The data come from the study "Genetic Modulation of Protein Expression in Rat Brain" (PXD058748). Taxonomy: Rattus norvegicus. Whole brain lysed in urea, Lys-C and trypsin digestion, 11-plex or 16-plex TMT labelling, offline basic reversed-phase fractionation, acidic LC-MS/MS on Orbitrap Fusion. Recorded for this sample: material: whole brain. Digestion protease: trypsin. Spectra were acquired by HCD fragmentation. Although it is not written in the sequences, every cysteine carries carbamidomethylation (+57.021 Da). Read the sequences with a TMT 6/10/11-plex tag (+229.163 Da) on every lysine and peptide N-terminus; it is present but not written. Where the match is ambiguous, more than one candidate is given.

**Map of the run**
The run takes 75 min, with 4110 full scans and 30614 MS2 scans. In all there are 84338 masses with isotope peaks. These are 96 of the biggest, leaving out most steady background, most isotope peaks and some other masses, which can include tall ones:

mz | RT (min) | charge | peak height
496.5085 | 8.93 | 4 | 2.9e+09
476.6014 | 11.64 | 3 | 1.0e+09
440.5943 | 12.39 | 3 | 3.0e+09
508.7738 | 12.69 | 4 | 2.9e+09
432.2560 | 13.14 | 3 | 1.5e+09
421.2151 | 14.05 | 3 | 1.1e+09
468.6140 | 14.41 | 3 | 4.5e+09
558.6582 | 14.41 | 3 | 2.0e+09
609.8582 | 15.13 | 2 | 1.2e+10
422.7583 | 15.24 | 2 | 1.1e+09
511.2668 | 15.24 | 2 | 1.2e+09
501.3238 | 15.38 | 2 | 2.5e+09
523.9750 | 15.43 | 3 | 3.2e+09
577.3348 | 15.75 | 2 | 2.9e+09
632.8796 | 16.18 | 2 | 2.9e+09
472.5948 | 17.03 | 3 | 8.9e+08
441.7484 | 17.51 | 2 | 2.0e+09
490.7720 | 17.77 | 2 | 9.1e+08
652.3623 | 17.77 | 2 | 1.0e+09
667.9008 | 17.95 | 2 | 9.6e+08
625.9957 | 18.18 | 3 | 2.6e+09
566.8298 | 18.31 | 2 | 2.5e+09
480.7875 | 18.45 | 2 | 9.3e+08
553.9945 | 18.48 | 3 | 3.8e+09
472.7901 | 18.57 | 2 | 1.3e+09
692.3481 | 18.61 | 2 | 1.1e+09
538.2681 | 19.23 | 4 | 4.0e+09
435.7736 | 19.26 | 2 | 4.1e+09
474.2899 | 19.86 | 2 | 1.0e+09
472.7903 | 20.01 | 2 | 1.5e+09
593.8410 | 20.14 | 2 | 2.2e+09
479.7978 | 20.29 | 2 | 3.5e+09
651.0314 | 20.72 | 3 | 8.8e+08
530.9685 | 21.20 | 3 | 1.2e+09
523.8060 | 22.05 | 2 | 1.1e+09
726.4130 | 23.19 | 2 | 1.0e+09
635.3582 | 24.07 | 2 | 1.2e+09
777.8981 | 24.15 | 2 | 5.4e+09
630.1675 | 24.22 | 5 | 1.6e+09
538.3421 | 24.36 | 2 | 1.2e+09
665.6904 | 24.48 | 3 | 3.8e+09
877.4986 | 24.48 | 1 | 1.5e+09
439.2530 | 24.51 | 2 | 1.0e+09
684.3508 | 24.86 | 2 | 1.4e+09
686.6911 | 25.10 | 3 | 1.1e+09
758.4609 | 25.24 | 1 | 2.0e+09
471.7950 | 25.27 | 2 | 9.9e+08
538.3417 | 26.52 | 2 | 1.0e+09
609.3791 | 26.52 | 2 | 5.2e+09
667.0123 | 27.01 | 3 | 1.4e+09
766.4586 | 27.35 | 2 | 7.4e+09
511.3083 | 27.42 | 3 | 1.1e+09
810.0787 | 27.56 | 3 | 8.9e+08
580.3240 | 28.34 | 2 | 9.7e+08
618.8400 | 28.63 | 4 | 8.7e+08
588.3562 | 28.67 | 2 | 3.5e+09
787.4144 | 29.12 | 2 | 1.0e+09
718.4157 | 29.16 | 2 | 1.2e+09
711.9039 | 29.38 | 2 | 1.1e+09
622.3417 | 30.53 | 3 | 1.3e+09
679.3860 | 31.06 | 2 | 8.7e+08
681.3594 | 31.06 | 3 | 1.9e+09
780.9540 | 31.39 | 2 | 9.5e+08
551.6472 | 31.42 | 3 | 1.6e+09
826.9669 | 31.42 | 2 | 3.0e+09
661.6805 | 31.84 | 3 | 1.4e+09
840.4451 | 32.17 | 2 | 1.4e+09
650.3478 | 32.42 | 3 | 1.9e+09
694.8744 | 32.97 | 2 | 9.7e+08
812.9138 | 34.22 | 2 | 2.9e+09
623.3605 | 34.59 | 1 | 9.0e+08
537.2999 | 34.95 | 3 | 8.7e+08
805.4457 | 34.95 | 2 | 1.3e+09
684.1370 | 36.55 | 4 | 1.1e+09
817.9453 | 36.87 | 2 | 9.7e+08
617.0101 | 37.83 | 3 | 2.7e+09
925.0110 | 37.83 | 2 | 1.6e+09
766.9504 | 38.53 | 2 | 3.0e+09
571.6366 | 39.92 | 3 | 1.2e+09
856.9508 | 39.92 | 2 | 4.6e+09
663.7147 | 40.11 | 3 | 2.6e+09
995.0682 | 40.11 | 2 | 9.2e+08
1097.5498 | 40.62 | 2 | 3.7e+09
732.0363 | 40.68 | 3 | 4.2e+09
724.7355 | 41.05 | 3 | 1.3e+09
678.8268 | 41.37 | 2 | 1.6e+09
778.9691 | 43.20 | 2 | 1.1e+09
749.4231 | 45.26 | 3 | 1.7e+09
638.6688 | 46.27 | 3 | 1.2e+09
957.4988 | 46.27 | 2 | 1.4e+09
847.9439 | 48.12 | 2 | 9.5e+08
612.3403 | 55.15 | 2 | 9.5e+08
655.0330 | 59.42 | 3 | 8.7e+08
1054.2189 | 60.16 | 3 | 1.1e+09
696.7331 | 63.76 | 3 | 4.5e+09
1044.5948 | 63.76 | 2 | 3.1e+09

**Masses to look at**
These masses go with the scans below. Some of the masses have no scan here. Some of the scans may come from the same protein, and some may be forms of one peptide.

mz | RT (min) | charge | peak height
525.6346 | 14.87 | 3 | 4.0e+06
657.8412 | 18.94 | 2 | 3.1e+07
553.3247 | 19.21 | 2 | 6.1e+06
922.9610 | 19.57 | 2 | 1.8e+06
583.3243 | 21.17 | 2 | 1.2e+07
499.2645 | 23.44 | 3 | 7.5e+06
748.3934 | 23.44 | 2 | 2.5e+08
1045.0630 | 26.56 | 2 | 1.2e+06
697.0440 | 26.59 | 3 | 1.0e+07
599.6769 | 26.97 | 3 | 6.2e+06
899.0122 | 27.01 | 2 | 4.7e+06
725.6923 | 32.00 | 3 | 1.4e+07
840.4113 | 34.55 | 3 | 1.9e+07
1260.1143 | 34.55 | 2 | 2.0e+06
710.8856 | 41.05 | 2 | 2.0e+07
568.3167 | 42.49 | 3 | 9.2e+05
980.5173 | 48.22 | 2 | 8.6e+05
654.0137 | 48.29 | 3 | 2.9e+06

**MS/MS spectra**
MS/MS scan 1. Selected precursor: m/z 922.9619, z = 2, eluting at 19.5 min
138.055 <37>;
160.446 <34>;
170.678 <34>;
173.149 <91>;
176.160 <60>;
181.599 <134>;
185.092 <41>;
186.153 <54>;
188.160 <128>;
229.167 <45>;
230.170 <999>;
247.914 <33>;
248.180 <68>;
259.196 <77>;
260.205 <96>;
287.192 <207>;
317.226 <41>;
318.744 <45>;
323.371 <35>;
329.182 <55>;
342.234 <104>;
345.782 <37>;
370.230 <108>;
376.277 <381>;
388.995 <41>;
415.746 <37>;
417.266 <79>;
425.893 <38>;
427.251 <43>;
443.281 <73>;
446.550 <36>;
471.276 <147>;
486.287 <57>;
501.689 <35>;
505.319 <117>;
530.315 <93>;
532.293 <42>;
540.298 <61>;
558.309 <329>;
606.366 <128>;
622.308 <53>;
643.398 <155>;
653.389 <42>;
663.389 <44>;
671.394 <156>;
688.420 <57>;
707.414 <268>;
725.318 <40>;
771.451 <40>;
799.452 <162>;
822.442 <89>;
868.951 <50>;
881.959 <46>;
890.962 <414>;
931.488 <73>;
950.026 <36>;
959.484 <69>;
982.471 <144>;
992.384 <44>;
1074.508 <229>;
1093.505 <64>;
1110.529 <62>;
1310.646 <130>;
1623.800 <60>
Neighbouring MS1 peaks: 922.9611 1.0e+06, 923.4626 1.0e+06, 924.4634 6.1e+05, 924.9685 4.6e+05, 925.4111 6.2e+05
Explained peaks: 376.277 y1 +K, 505.319 y2 +E, 606.366 y3 +T, 707.414 y4 +T, 822.442 y5 +D, 982.471 y6 +C, 1110.529 y7 +Q, 1310.646 y9 +SL, 287.192 b1 +G, 622.308 b4 +M[+15.9949]TS, 1093.505 y7-NH3, 370.230 b2-CH4SO, 471.276 b3-CH4SO, 558.309 b4-CH4SO, 671.394 b5-CH4SO, 799.452 b6-CH4SO, 959.484 b7-CH4SO, 1074.508 b8-CH4SO, 259.196 a1, 890.962 parent-CH4SO 2+, 329.182 internal SLQ, 230.170 whole tag
Interpretation: GM[+15.9949]TSLQCDTTEK [0.99]
From: DCN1-like protein (Dcun1d4, A0A8I6A381)

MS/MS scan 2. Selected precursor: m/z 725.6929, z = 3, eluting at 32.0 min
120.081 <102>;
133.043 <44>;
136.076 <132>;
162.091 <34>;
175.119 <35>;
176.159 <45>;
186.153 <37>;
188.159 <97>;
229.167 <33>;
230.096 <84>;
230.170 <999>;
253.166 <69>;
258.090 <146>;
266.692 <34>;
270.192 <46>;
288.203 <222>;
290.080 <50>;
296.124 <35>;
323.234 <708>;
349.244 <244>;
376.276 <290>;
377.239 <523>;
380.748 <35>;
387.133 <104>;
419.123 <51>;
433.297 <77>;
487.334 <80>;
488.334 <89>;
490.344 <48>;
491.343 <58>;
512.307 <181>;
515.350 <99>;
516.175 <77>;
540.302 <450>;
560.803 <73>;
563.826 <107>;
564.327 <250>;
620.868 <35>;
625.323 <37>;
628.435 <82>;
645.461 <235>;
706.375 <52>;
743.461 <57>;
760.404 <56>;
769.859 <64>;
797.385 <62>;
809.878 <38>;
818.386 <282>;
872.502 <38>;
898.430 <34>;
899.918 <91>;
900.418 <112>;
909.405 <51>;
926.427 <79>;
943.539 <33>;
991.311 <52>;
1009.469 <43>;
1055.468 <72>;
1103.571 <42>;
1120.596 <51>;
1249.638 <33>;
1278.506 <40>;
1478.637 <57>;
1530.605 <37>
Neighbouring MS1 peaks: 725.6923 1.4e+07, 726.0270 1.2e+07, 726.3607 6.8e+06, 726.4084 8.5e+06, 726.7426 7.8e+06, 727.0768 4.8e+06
Explained peaks: 376.276 y1 +K, 266.692 y2 2+ +R, 645.461 y3 +I, 323.234 y3 2+, 380.748 y4 2+ +D, 1120.596 y7 +CAE, 560.803 y7 2+, 1249.638 y8 +E, 625.323 y8 2+, 769.859 y10 2+ +CE, 818.386 y11 2+ +P, 899.918 y12 2+ +Y, 377.239 b1 +F, 540.302 b2 +Y, 797.385 b4 +PC, 926.427 b5 +E, 1055.468 b6 +E, 1530.605 b10, 515.350 y2-NH3, 628.435 y3-NH3, 743.461 y4-NH3, 872.502 y5-NH3, 943.539 y6-NH3, 1103.571 y7-NH3, 809.878 y11-NH3 2+, 349.244 a1, 512.307 a2, 898.430 a5, 230.096 internal PC-CO, 258.090 internal PC, 270.192 internal IR, 290.080 internal CE, 387.133 internal PCE, 419.123 internal CEE, 516.175 internal PCEE, 120.081 F immonium, 133.043 C(cam) immonium, 136.076 Y immonium, 230.170 whole tag, 900.418 y12 2+ isotope
Interpretation: FYPCEECAEDIRK [0.99]
From: FAD-linked sulfhydryl oxidase ALR (Gfer, Q63042)

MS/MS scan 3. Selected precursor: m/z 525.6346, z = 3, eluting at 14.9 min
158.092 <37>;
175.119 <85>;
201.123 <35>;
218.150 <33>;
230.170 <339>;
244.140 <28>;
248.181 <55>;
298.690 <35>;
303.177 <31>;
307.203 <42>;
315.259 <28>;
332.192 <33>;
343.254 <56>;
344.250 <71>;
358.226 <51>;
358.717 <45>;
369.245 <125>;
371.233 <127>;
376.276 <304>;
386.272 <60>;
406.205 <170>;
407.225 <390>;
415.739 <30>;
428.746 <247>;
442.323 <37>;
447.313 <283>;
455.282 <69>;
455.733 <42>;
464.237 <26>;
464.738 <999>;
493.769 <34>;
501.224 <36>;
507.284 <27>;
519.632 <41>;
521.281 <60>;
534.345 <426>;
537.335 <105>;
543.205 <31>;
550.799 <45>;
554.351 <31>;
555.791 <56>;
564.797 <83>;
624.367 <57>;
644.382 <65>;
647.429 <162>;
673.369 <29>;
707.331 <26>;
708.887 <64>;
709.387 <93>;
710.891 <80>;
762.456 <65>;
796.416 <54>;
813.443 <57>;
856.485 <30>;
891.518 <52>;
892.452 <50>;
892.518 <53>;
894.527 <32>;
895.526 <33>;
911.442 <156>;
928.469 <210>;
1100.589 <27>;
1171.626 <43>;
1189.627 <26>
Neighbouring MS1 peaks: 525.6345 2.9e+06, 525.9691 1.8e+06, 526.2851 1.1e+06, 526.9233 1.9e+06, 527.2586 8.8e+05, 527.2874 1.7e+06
Explained peaks: 376.276 y1 +K, 447.313 y2 +A, 534.345 y3 +S, 647.429 y4 +L, 762.456 y5 +D, 1189.627 y10, 386.272 b1 +R, 813.443 b6, 407.225 b6 2+, 928.469 b7 +D, 464.738 b7 2+, 521.281 b8 2+ +L, 564.797 b9 2+ +S, 1171.626 y10-H2O, 537.335 b3-NH3, 624.367 b4-NH3, 796.416 b6-NH3, 911.442 b7-NH3, 455.733 b7-H2O 2+, 555.791 b9-H2O 2+, 519.632 parent-H2O 3+, 201.123 internal LS, 543.205 internal PASGDD, 230.170 whole tag
Interpretation: RPASGDDLSAK [0.99]
From: DCN1-like protein (Dcun1d4, A0A8I6A381)

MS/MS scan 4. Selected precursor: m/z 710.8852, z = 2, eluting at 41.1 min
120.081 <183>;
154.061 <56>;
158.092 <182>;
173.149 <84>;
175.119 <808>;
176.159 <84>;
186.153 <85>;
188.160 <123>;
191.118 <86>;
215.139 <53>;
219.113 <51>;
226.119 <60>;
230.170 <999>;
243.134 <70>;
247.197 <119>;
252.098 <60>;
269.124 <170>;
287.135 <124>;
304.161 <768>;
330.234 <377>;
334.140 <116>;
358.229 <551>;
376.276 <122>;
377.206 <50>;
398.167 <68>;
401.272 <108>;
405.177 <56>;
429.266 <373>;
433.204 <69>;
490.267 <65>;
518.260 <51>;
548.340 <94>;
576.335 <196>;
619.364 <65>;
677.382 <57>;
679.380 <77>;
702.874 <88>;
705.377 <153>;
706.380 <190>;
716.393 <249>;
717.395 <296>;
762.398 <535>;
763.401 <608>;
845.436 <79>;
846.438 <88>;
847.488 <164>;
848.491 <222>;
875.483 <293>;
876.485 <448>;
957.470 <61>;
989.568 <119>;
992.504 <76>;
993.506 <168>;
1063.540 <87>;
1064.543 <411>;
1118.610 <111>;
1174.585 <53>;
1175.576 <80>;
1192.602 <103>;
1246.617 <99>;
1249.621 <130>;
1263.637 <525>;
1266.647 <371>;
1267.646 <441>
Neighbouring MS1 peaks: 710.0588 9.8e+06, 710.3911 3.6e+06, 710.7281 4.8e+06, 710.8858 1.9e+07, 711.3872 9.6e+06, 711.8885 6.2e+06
Explained peaks: 175.119 y1 +R, 304.161 y2 +E, 433.204 y3 +E, 716.393 y6 +GLL, 845.436 y7 +E, 992.504 y8 +F, 1063.540 y9 +A, 358.229 b1 +Q, 429.266 b2 +A, 576.335 b3 +F, 705.377 b4 +E, 762.398 b5 +G, 875.483 b6 +L, 158.092 y1-NH3, 287.135 y2-NH3, 330.234 a1, 401.272 a2, 548.340 a3, 677.382 a4, 847.488 a6, 191.118 internal AF-CO, 215.139 internal LE-CO, 219.113 internal AF, 243.134 internal LE, 334.140 internal FEG, 405.177 internal AFEG, 120.081 F immonium, 230.170 whole tag
Interpretation: QAFEGLLEER [0.99]
From: Mitoguardin 2 (Miga2, A6JTY1)

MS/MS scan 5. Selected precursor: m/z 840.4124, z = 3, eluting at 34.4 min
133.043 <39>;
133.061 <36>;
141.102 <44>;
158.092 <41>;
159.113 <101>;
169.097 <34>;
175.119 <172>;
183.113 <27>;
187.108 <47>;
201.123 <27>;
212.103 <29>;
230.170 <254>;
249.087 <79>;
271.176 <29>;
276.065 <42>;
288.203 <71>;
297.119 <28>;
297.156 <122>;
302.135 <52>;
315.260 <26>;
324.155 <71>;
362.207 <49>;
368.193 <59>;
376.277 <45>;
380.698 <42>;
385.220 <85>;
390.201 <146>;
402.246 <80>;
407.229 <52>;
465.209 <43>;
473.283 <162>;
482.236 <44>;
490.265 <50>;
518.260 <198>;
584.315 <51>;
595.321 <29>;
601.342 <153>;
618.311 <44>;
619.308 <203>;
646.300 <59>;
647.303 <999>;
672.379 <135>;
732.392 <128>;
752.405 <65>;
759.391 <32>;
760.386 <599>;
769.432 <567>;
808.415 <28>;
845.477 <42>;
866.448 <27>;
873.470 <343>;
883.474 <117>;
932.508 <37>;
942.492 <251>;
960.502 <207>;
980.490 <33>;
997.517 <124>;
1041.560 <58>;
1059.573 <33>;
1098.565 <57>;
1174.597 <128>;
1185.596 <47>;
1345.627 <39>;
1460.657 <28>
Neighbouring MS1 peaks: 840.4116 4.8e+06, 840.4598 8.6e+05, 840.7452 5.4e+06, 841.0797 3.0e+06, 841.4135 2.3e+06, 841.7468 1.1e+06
Explained peaks: 175.119 y1 +R, 288.203 y2 +L, 402.246 y3 +N, 473.283 y4 +A, 601.342 y5 +Q, 672.379 y6 +A, 769.432 y7 +P, 385.220 y7 2+, 883.474 y8 +N, 997.517 y9 +N, 1098.565 y10 +T, 1185.596 y11 +S, 1345.627 y12 +C, 1460.657 y13 +D, 390.201 b1 +C, 518.260 b2 +Q, 647.303 b3 +E, 760.386 b4 +I, 873.470 b5 +L, 960.502 b6 +S, 1059.573 b7 +V, 1174.597 b8 +D, 158.092 y1-NH3, 271.176 y2-NH3, 584.315 y5-NH3, 752.405 y7-NH3, 866.448 y8-NH3, 980.490 y9-NH3, 942.492 b6-H2O, 1041.560 b7-H2O, 362.207 a1, 490.265 a2, 619.308 a3, 732.392 a4, 845.477 a5, 932.508 a6, 141.102 internal PA-CO, 159.113 internal SV-CO, 169.097 internal PA, 183.113 internal LS-H2O, 187.108 internal SV, 201.123 internal LS, 212.103 internal NP, 276.065 internal DC, 297.156 internal PAQ, 302.135 internal SVD, 368.193 internal PAQA, 482.236 internal PAQAN, 595.321 internal PAQANL, 133.043 C(cam) immonium, 230.170 whole tag
Interpretation: CQEILSVDCSTNNPAQANLR [0.99]
From: Clusterin (Clu, P05371)

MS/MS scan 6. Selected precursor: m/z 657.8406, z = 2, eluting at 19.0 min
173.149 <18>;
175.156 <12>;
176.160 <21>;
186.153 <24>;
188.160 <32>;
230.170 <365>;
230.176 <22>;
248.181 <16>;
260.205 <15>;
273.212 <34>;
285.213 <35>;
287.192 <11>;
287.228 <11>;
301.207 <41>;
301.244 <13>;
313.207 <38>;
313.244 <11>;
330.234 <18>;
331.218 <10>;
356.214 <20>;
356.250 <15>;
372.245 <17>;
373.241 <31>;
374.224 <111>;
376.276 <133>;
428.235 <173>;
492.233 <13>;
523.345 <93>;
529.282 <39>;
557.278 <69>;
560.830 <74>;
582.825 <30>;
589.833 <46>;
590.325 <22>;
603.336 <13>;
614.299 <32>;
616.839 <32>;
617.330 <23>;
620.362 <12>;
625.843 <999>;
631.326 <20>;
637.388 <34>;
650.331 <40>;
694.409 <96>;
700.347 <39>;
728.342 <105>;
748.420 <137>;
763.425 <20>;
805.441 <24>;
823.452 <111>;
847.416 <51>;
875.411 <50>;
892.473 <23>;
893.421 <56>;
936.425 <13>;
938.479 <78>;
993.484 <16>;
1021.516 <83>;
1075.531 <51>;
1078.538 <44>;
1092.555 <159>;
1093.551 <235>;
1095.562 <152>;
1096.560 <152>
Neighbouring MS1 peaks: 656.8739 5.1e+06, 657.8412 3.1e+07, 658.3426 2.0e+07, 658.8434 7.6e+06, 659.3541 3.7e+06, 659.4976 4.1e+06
Explained peaks: 376.276 y1 +K, 523.345 y2 +F, 637.388 y3 +N, 694.409 y4 +G, 823.452 y5 +E, 938.479 y6 +D, 492.233 b2 +M[+15.9949]D, 620.362 y3-NH3, 805.441 y5-H2O, 428.235 b2-CH4SO, 557.278 b3-CH4SO, 614.299 b4-CH4SO, 728.342 b5-CH4SO, 875.411 b6-CH4SO, 625.843 parent-CH4SO 2+, 230.170 whole tag
Interpretation: M[+15.9949]DEGNFK [0.90]
From: Neural cell adhesion molecule 1 (Ncam1, A0A8I6ACD2)

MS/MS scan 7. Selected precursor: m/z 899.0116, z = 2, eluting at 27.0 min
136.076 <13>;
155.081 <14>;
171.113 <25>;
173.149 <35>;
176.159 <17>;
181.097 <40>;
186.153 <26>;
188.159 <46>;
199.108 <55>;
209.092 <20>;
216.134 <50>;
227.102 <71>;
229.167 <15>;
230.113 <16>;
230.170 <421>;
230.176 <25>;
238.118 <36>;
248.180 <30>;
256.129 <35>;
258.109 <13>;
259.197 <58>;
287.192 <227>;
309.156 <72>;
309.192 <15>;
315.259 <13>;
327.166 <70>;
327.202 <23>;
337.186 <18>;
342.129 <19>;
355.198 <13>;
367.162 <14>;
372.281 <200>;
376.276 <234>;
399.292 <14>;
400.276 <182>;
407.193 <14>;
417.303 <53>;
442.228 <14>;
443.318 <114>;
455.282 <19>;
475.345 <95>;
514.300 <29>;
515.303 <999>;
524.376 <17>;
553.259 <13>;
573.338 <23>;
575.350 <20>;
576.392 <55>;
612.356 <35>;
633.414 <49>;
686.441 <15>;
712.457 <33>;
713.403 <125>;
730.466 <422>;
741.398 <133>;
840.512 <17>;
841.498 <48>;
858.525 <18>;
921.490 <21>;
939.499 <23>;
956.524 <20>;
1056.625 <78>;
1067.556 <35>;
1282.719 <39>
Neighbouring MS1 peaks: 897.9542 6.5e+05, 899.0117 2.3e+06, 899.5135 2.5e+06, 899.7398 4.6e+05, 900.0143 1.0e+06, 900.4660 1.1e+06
Explained peaks: 376.276 y1 +K, 475.345 y2 +V, 576.392 y3 +T, 633.414 y4 +G, 730.466 y5 +P, 858.525 y6 +Q, 1056.625 y8 +PT, 1282.719 y10 +PE, 287.192 b1 +G, 400.276 b2 +L, 515.303 b3 +D, 612.356 b4 +P, 741.398 b5 +E, 939.499 b7 +PT, 1067.556 b8 +Q, 712.457 y5-H2O, 840.512 y6-H2O, 841.498 y6-NH3, 921.490 b7-H2O, 259.197 a1, 372.281 a2, 713.403 a5, 155.081 internal PG, 171.113 internal PT-CO, 181.097 internal PT-H2O, 199.108 internal PT, 209.092 internal PE-H2O, 227.102 internal PE, 230.113 internal TQ, 238.118 internal PGT-H2O, 256.129 internal PGT, 309.156 internal PTQ-H2O, 327.166 internal PTQ, 342.129 internal DPE, 355.198 internal PGTV, 553.259 internal PEPTQ, 230.170 whole tag
Interpretation: GLDPEPTQPGTVK [0.99]
From: Neural cell adhesion molecule 1 (Ncam1, A0A8I6ACD2)

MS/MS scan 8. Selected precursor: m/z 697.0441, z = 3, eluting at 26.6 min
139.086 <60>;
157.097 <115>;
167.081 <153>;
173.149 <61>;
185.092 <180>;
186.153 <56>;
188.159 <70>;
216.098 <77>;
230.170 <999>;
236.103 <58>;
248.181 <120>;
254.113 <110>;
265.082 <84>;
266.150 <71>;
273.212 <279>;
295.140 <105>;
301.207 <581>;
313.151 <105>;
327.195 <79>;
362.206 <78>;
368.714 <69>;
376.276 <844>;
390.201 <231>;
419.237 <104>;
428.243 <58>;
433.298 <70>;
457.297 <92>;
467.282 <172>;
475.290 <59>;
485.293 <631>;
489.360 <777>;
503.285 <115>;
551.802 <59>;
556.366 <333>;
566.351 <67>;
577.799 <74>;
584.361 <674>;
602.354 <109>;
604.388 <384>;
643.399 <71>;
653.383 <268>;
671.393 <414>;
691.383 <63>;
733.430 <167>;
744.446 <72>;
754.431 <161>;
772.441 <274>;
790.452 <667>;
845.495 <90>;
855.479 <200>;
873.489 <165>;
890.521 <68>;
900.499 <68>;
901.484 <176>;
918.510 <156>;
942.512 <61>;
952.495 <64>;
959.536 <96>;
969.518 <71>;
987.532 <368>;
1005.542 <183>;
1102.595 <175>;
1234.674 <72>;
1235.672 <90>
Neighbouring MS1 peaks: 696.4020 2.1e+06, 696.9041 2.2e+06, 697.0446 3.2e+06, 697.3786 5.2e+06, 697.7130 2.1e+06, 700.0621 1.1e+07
Explained peaks: 376.276 y1 +K, 489.360 y2 +L, 604.388 y3 +D, 733.430 y4 +E, 790.452 y5 +G, 918.510 y6 +Q, 1005.542 y7 +S, 1102.595 y8 +P, 551.802 y8 2+, 301.207 b1 +A, 485.293 b3 +PS, 584.361 b4 +V, 671.393 b5 +S, 772.441 b6 +T, 873.489 b7 +T, 987.532 b8 +N, 900.499 y6-H2O, 901.484 y6-NH3, 467.282 b3-H2O, 566.351 b4-H2O, 653.383 b5-H2O, 754.431 b6-H2O, 855.479 b7-H2O, 969.518 b8-H2O, 273.212 a1, 457.297 a3, 556.366 a4, 643.399 a5, 744.446 a6, 845.495 a7, 959.536 a8, 157.097 internal PS-CO, 167.081 internal PS-H2O, 185.092 internal PS, 216.098 internal TN, 295.140 internal TNP-H2O, 313.151 internal TNP, 230.170 whole tag
Interpretation: APSVSTTNPSQGEDLK [0.99]
From: Neural cell adhesion molecule 1 (Ncam1, A0A8I6ACD2)

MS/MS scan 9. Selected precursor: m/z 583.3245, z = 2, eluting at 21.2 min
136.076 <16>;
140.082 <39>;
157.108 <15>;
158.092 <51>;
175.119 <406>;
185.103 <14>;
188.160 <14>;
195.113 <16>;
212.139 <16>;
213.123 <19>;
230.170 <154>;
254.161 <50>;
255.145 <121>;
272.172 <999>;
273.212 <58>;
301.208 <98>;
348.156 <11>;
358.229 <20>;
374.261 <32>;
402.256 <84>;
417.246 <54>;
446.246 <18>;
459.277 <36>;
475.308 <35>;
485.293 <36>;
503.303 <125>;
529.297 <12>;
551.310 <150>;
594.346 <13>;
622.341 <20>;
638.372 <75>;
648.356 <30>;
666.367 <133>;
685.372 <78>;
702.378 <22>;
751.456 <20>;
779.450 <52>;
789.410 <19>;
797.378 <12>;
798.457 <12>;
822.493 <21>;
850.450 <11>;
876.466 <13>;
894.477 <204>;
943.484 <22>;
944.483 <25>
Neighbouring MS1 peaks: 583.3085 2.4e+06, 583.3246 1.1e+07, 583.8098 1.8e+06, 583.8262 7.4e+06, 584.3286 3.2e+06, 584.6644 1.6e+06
Explained peaks: 175.119 y1 +R, 272.172 y2 +P, 301.208 b1 +A, 402.256 b2 +T, 503.303 b3 +T, 666.367 b4 +Y, 779.450 b5 +I, 894.477 b6 +D, 157.108 y1-H2O, 158.092 y1-NH3, 254.161 y2-H2O, 255.145 y2-NH3, 485.293 b3-H2O, 648.356 b4-H2O, 876.466 b6-H2O, 273.212 a1, 374.261 a2, 475.308 a3, 638.372 a4, 751.456 a5, 136.076 Y immonium, 230.170 whole tag
Interpretation: ATTYIDPR [0.99]
From: E3 ubiquitin-protein ligase (Itch, A0A0G2K9T1)

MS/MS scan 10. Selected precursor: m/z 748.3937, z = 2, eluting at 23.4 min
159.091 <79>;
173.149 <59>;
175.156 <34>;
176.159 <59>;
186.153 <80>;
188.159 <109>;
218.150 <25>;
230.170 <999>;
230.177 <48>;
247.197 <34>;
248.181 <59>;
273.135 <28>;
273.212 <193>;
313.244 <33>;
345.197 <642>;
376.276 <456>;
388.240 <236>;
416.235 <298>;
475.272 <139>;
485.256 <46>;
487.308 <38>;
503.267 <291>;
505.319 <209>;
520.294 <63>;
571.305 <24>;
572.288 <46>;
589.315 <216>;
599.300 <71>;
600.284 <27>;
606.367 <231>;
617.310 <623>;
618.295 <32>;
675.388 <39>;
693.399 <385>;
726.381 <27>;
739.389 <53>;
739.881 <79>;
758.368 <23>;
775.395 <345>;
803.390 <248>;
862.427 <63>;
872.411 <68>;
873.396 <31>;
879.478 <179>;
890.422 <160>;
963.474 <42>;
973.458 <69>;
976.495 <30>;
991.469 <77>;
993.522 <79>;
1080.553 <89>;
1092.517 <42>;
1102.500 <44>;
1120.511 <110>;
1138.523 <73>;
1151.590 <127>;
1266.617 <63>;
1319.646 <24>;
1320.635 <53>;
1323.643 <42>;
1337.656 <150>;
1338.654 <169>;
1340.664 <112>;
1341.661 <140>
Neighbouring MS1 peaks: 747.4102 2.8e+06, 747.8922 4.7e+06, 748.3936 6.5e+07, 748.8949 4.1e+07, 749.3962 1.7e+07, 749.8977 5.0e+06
Explained peaks: 376.276 y1 +K, 505.319 y2 +E, 606.367 y3 +T, 693.399 y4 +S, 879.478 y5 +W, 993.522 y6 +N, 1080.553 y7 +S, 1151.590 y8 +A, 345.197 b1 +D, 416.235 b2 +A, 503.267 b3 +S, 617.310 b4 +N, 803.390 b5 +W, 890.422 b6 +S, 991.469 b7 +T, 1120.511 b8 +E, 487.308 y2-H2O, 675.388 y4-H2O, 976.495 y6-NH3, 485.256 b3-H2O, 599.300 b4-H2O, 600.284 b4-NH3, 872.411 b6-H2O, 873.396 b6-NH3, 973.458 b7-H2O, 1102.500 b8-H2O, 388.240 a2, 475.272 a3, 589.315 a4, 775.395 a5, 862.427 a6, 963.474 a7, 1092.517 a8, 739.389 parent-H2O 2+, 739.881 parent-NH3 2+, 159.091 W immonium, 230.170 whole tag
Interpretation: DASNWSTEK [0.99]
From: Activator of 90 kDa heat shock protein ATPase homolog 1 (Ahsa1, M0R811)

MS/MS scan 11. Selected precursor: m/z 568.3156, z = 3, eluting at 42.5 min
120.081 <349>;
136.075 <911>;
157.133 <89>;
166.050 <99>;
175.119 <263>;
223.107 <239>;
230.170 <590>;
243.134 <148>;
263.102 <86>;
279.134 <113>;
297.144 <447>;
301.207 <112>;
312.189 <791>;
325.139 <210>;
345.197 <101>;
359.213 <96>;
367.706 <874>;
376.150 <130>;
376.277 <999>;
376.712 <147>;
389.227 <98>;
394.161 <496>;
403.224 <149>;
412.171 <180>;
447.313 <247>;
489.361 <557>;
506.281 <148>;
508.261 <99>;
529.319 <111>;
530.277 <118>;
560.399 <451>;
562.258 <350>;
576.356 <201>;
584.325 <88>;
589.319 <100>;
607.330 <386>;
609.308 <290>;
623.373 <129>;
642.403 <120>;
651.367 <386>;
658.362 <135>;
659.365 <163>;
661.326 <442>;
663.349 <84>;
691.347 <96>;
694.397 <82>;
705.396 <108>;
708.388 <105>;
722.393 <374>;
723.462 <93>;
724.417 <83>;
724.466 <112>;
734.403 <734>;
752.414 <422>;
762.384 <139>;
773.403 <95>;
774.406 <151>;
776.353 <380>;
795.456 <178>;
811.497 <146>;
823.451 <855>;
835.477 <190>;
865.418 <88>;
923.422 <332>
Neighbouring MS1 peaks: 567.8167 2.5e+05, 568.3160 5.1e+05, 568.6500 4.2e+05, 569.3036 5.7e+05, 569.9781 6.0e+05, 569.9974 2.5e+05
Explained peaks: 376.277 y1 +K, 447.313 y2 +A, 576.356 y3 +E, 705.396 y4 +E, 345.197 b1 +D, 508.261 b2 +Y, 609.308 b3 +T, 722.393 b4 +L, 835.477 b5 +L, 694.397 a4, 136.075 Y immonium, 230.170 whole tag
Interpretation: DYTLLYEEAK [0.99]
From: Potassium channel tetramerization domain containing 1 (Kctd1, A0ABK0M2H2)

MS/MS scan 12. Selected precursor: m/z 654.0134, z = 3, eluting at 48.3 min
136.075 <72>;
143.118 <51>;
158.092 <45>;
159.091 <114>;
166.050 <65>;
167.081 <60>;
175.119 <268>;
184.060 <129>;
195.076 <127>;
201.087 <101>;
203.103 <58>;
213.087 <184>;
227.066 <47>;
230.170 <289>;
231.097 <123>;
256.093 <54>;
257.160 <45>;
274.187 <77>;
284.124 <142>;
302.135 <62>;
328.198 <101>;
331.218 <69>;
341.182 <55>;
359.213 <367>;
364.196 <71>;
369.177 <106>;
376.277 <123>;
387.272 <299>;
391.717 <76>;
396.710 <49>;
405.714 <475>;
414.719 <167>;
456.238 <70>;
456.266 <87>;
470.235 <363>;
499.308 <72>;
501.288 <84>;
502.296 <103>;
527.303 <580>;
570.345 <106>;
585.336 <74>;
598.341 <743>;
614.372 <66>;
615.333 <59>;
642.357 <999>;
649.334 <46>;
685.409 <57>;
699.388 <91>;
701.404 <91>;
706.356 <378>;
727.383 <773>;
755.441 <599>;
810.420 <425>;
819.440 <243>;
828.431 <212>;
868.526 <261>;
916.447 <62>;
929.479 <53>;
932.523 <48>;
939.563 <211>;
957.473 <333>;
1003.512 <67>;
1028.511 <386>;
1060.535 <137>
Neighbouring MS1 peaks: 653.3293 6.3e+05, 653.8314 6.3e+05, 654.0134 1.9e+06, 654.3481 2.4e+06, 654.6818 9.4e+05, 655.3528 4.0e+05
Explained peaks: 175.119 y1 +R, 274.187 y2 +V, 387.272 y3 +L, 502.296 y4 +D, 649.334 y5 +M[+15.9949], 706.356 y6 +G, 819.440 y7 +L, 932.523 y8 +L, 359.213 b1 +E, 456.266 b2 +P, 527.303 b3 +A, 598.341 b4 +A, 727.383 b5 +E, 828.431 b6 +T, 957.473 b7 +E, 1028.511 b8 +A, 158.092 y1-NH3, 257.160 y2-NH3, 585.336 y5-CH4SO, 642.357 y6-CH4SO, 755.441 y7-CH4SO, 868.526 y8-CH4SO, 939.563 y9-CH4SO, 810.420 b6-H2O, 331.218 a1, 499.308 a3, 570.345 a4, 699.388 a5, 929.479 a7, 201.087 internal AE, 203.103 internal ET-CO, 213.087 internal ET-H2O, 231.097 internal ET, 284.124 internal AET-H2O, 302.135 internal AET, 369.177 internal PAAE, 230.170 whole tag
Interpretation: EPAAETEALLGM[+15.9949]DLVR [0.99]
From: Secernin-1 (Scrn1, Q6AY84)

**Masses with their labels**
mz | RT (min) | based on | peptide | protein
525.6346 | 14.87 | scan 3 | RPASGDDLSAK | Dcun1d4
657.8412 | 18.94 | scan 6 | M[+15.9949]DEGNFK | Ncam1
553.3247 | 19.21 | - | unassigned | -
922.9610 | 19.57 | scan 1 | GM[+15.9949]TSLQCDTTEK | Dcun1d4
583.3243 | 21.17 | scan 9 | ATTYIDPR | Itch
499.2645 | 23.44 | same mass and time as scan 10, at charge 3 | DASNWSTEK | Ahsa1
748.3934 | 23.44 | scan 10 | DASNWSTEK | Ahsa1
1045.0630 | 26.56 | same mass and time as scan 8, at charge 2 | APSVSTTNPSQGEDLK | Ncam1
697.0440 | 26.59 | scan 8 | APSVSTTNPSQGEDLK | Ncam1
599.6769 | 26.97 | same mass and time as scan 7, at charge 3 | GLDPEPTQPGTVK | Ncam1
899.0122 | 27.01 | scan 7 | GLDPEPTQPGTVK | Ncam1
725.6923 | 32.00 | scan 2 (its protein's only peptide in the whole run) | FYPCEECAEDIRK | Gfer (rests on one peptide)
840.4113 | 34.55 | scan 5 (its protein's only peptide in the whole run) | CQEILSVDCSTNNPAQANLR | Clu (rests on one peptide)
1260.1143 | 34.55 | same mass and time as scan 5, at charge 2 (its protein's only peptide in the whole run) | CQEILSVDCSTNNPAQANLR | Clu (rests on one peptide)
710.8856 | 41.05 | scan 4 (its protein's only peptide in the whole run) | QAFEGLLEER | Miga2 (rests on one peptide)
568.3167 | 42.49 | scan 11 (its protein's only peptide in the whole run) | DYTLLYEEAK | Kctd1 (rests on one peptide)
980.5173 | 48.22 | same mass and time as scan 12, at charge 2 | EPAAETEALLGM[+15.9949]DLVR | Scrn1
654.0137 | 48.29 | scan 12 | EPAAETEALLGM[+15.9949]DLVR | Scrn1

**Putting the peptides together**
- Scans 1 and 3: 2 peptides of DCN1-like protein (Dcun1d4, A0A8I6A381). These scans cover residues 125-135 and 221-232 of its 349 residues.
- Scans 6, 7 and 8: 3 peptides of Neural cell adhesion molecule 1 (Ncam1, A0A8I6ACD2). These scans cover residues 983-995 and 1011-1033 of its 1119 residues.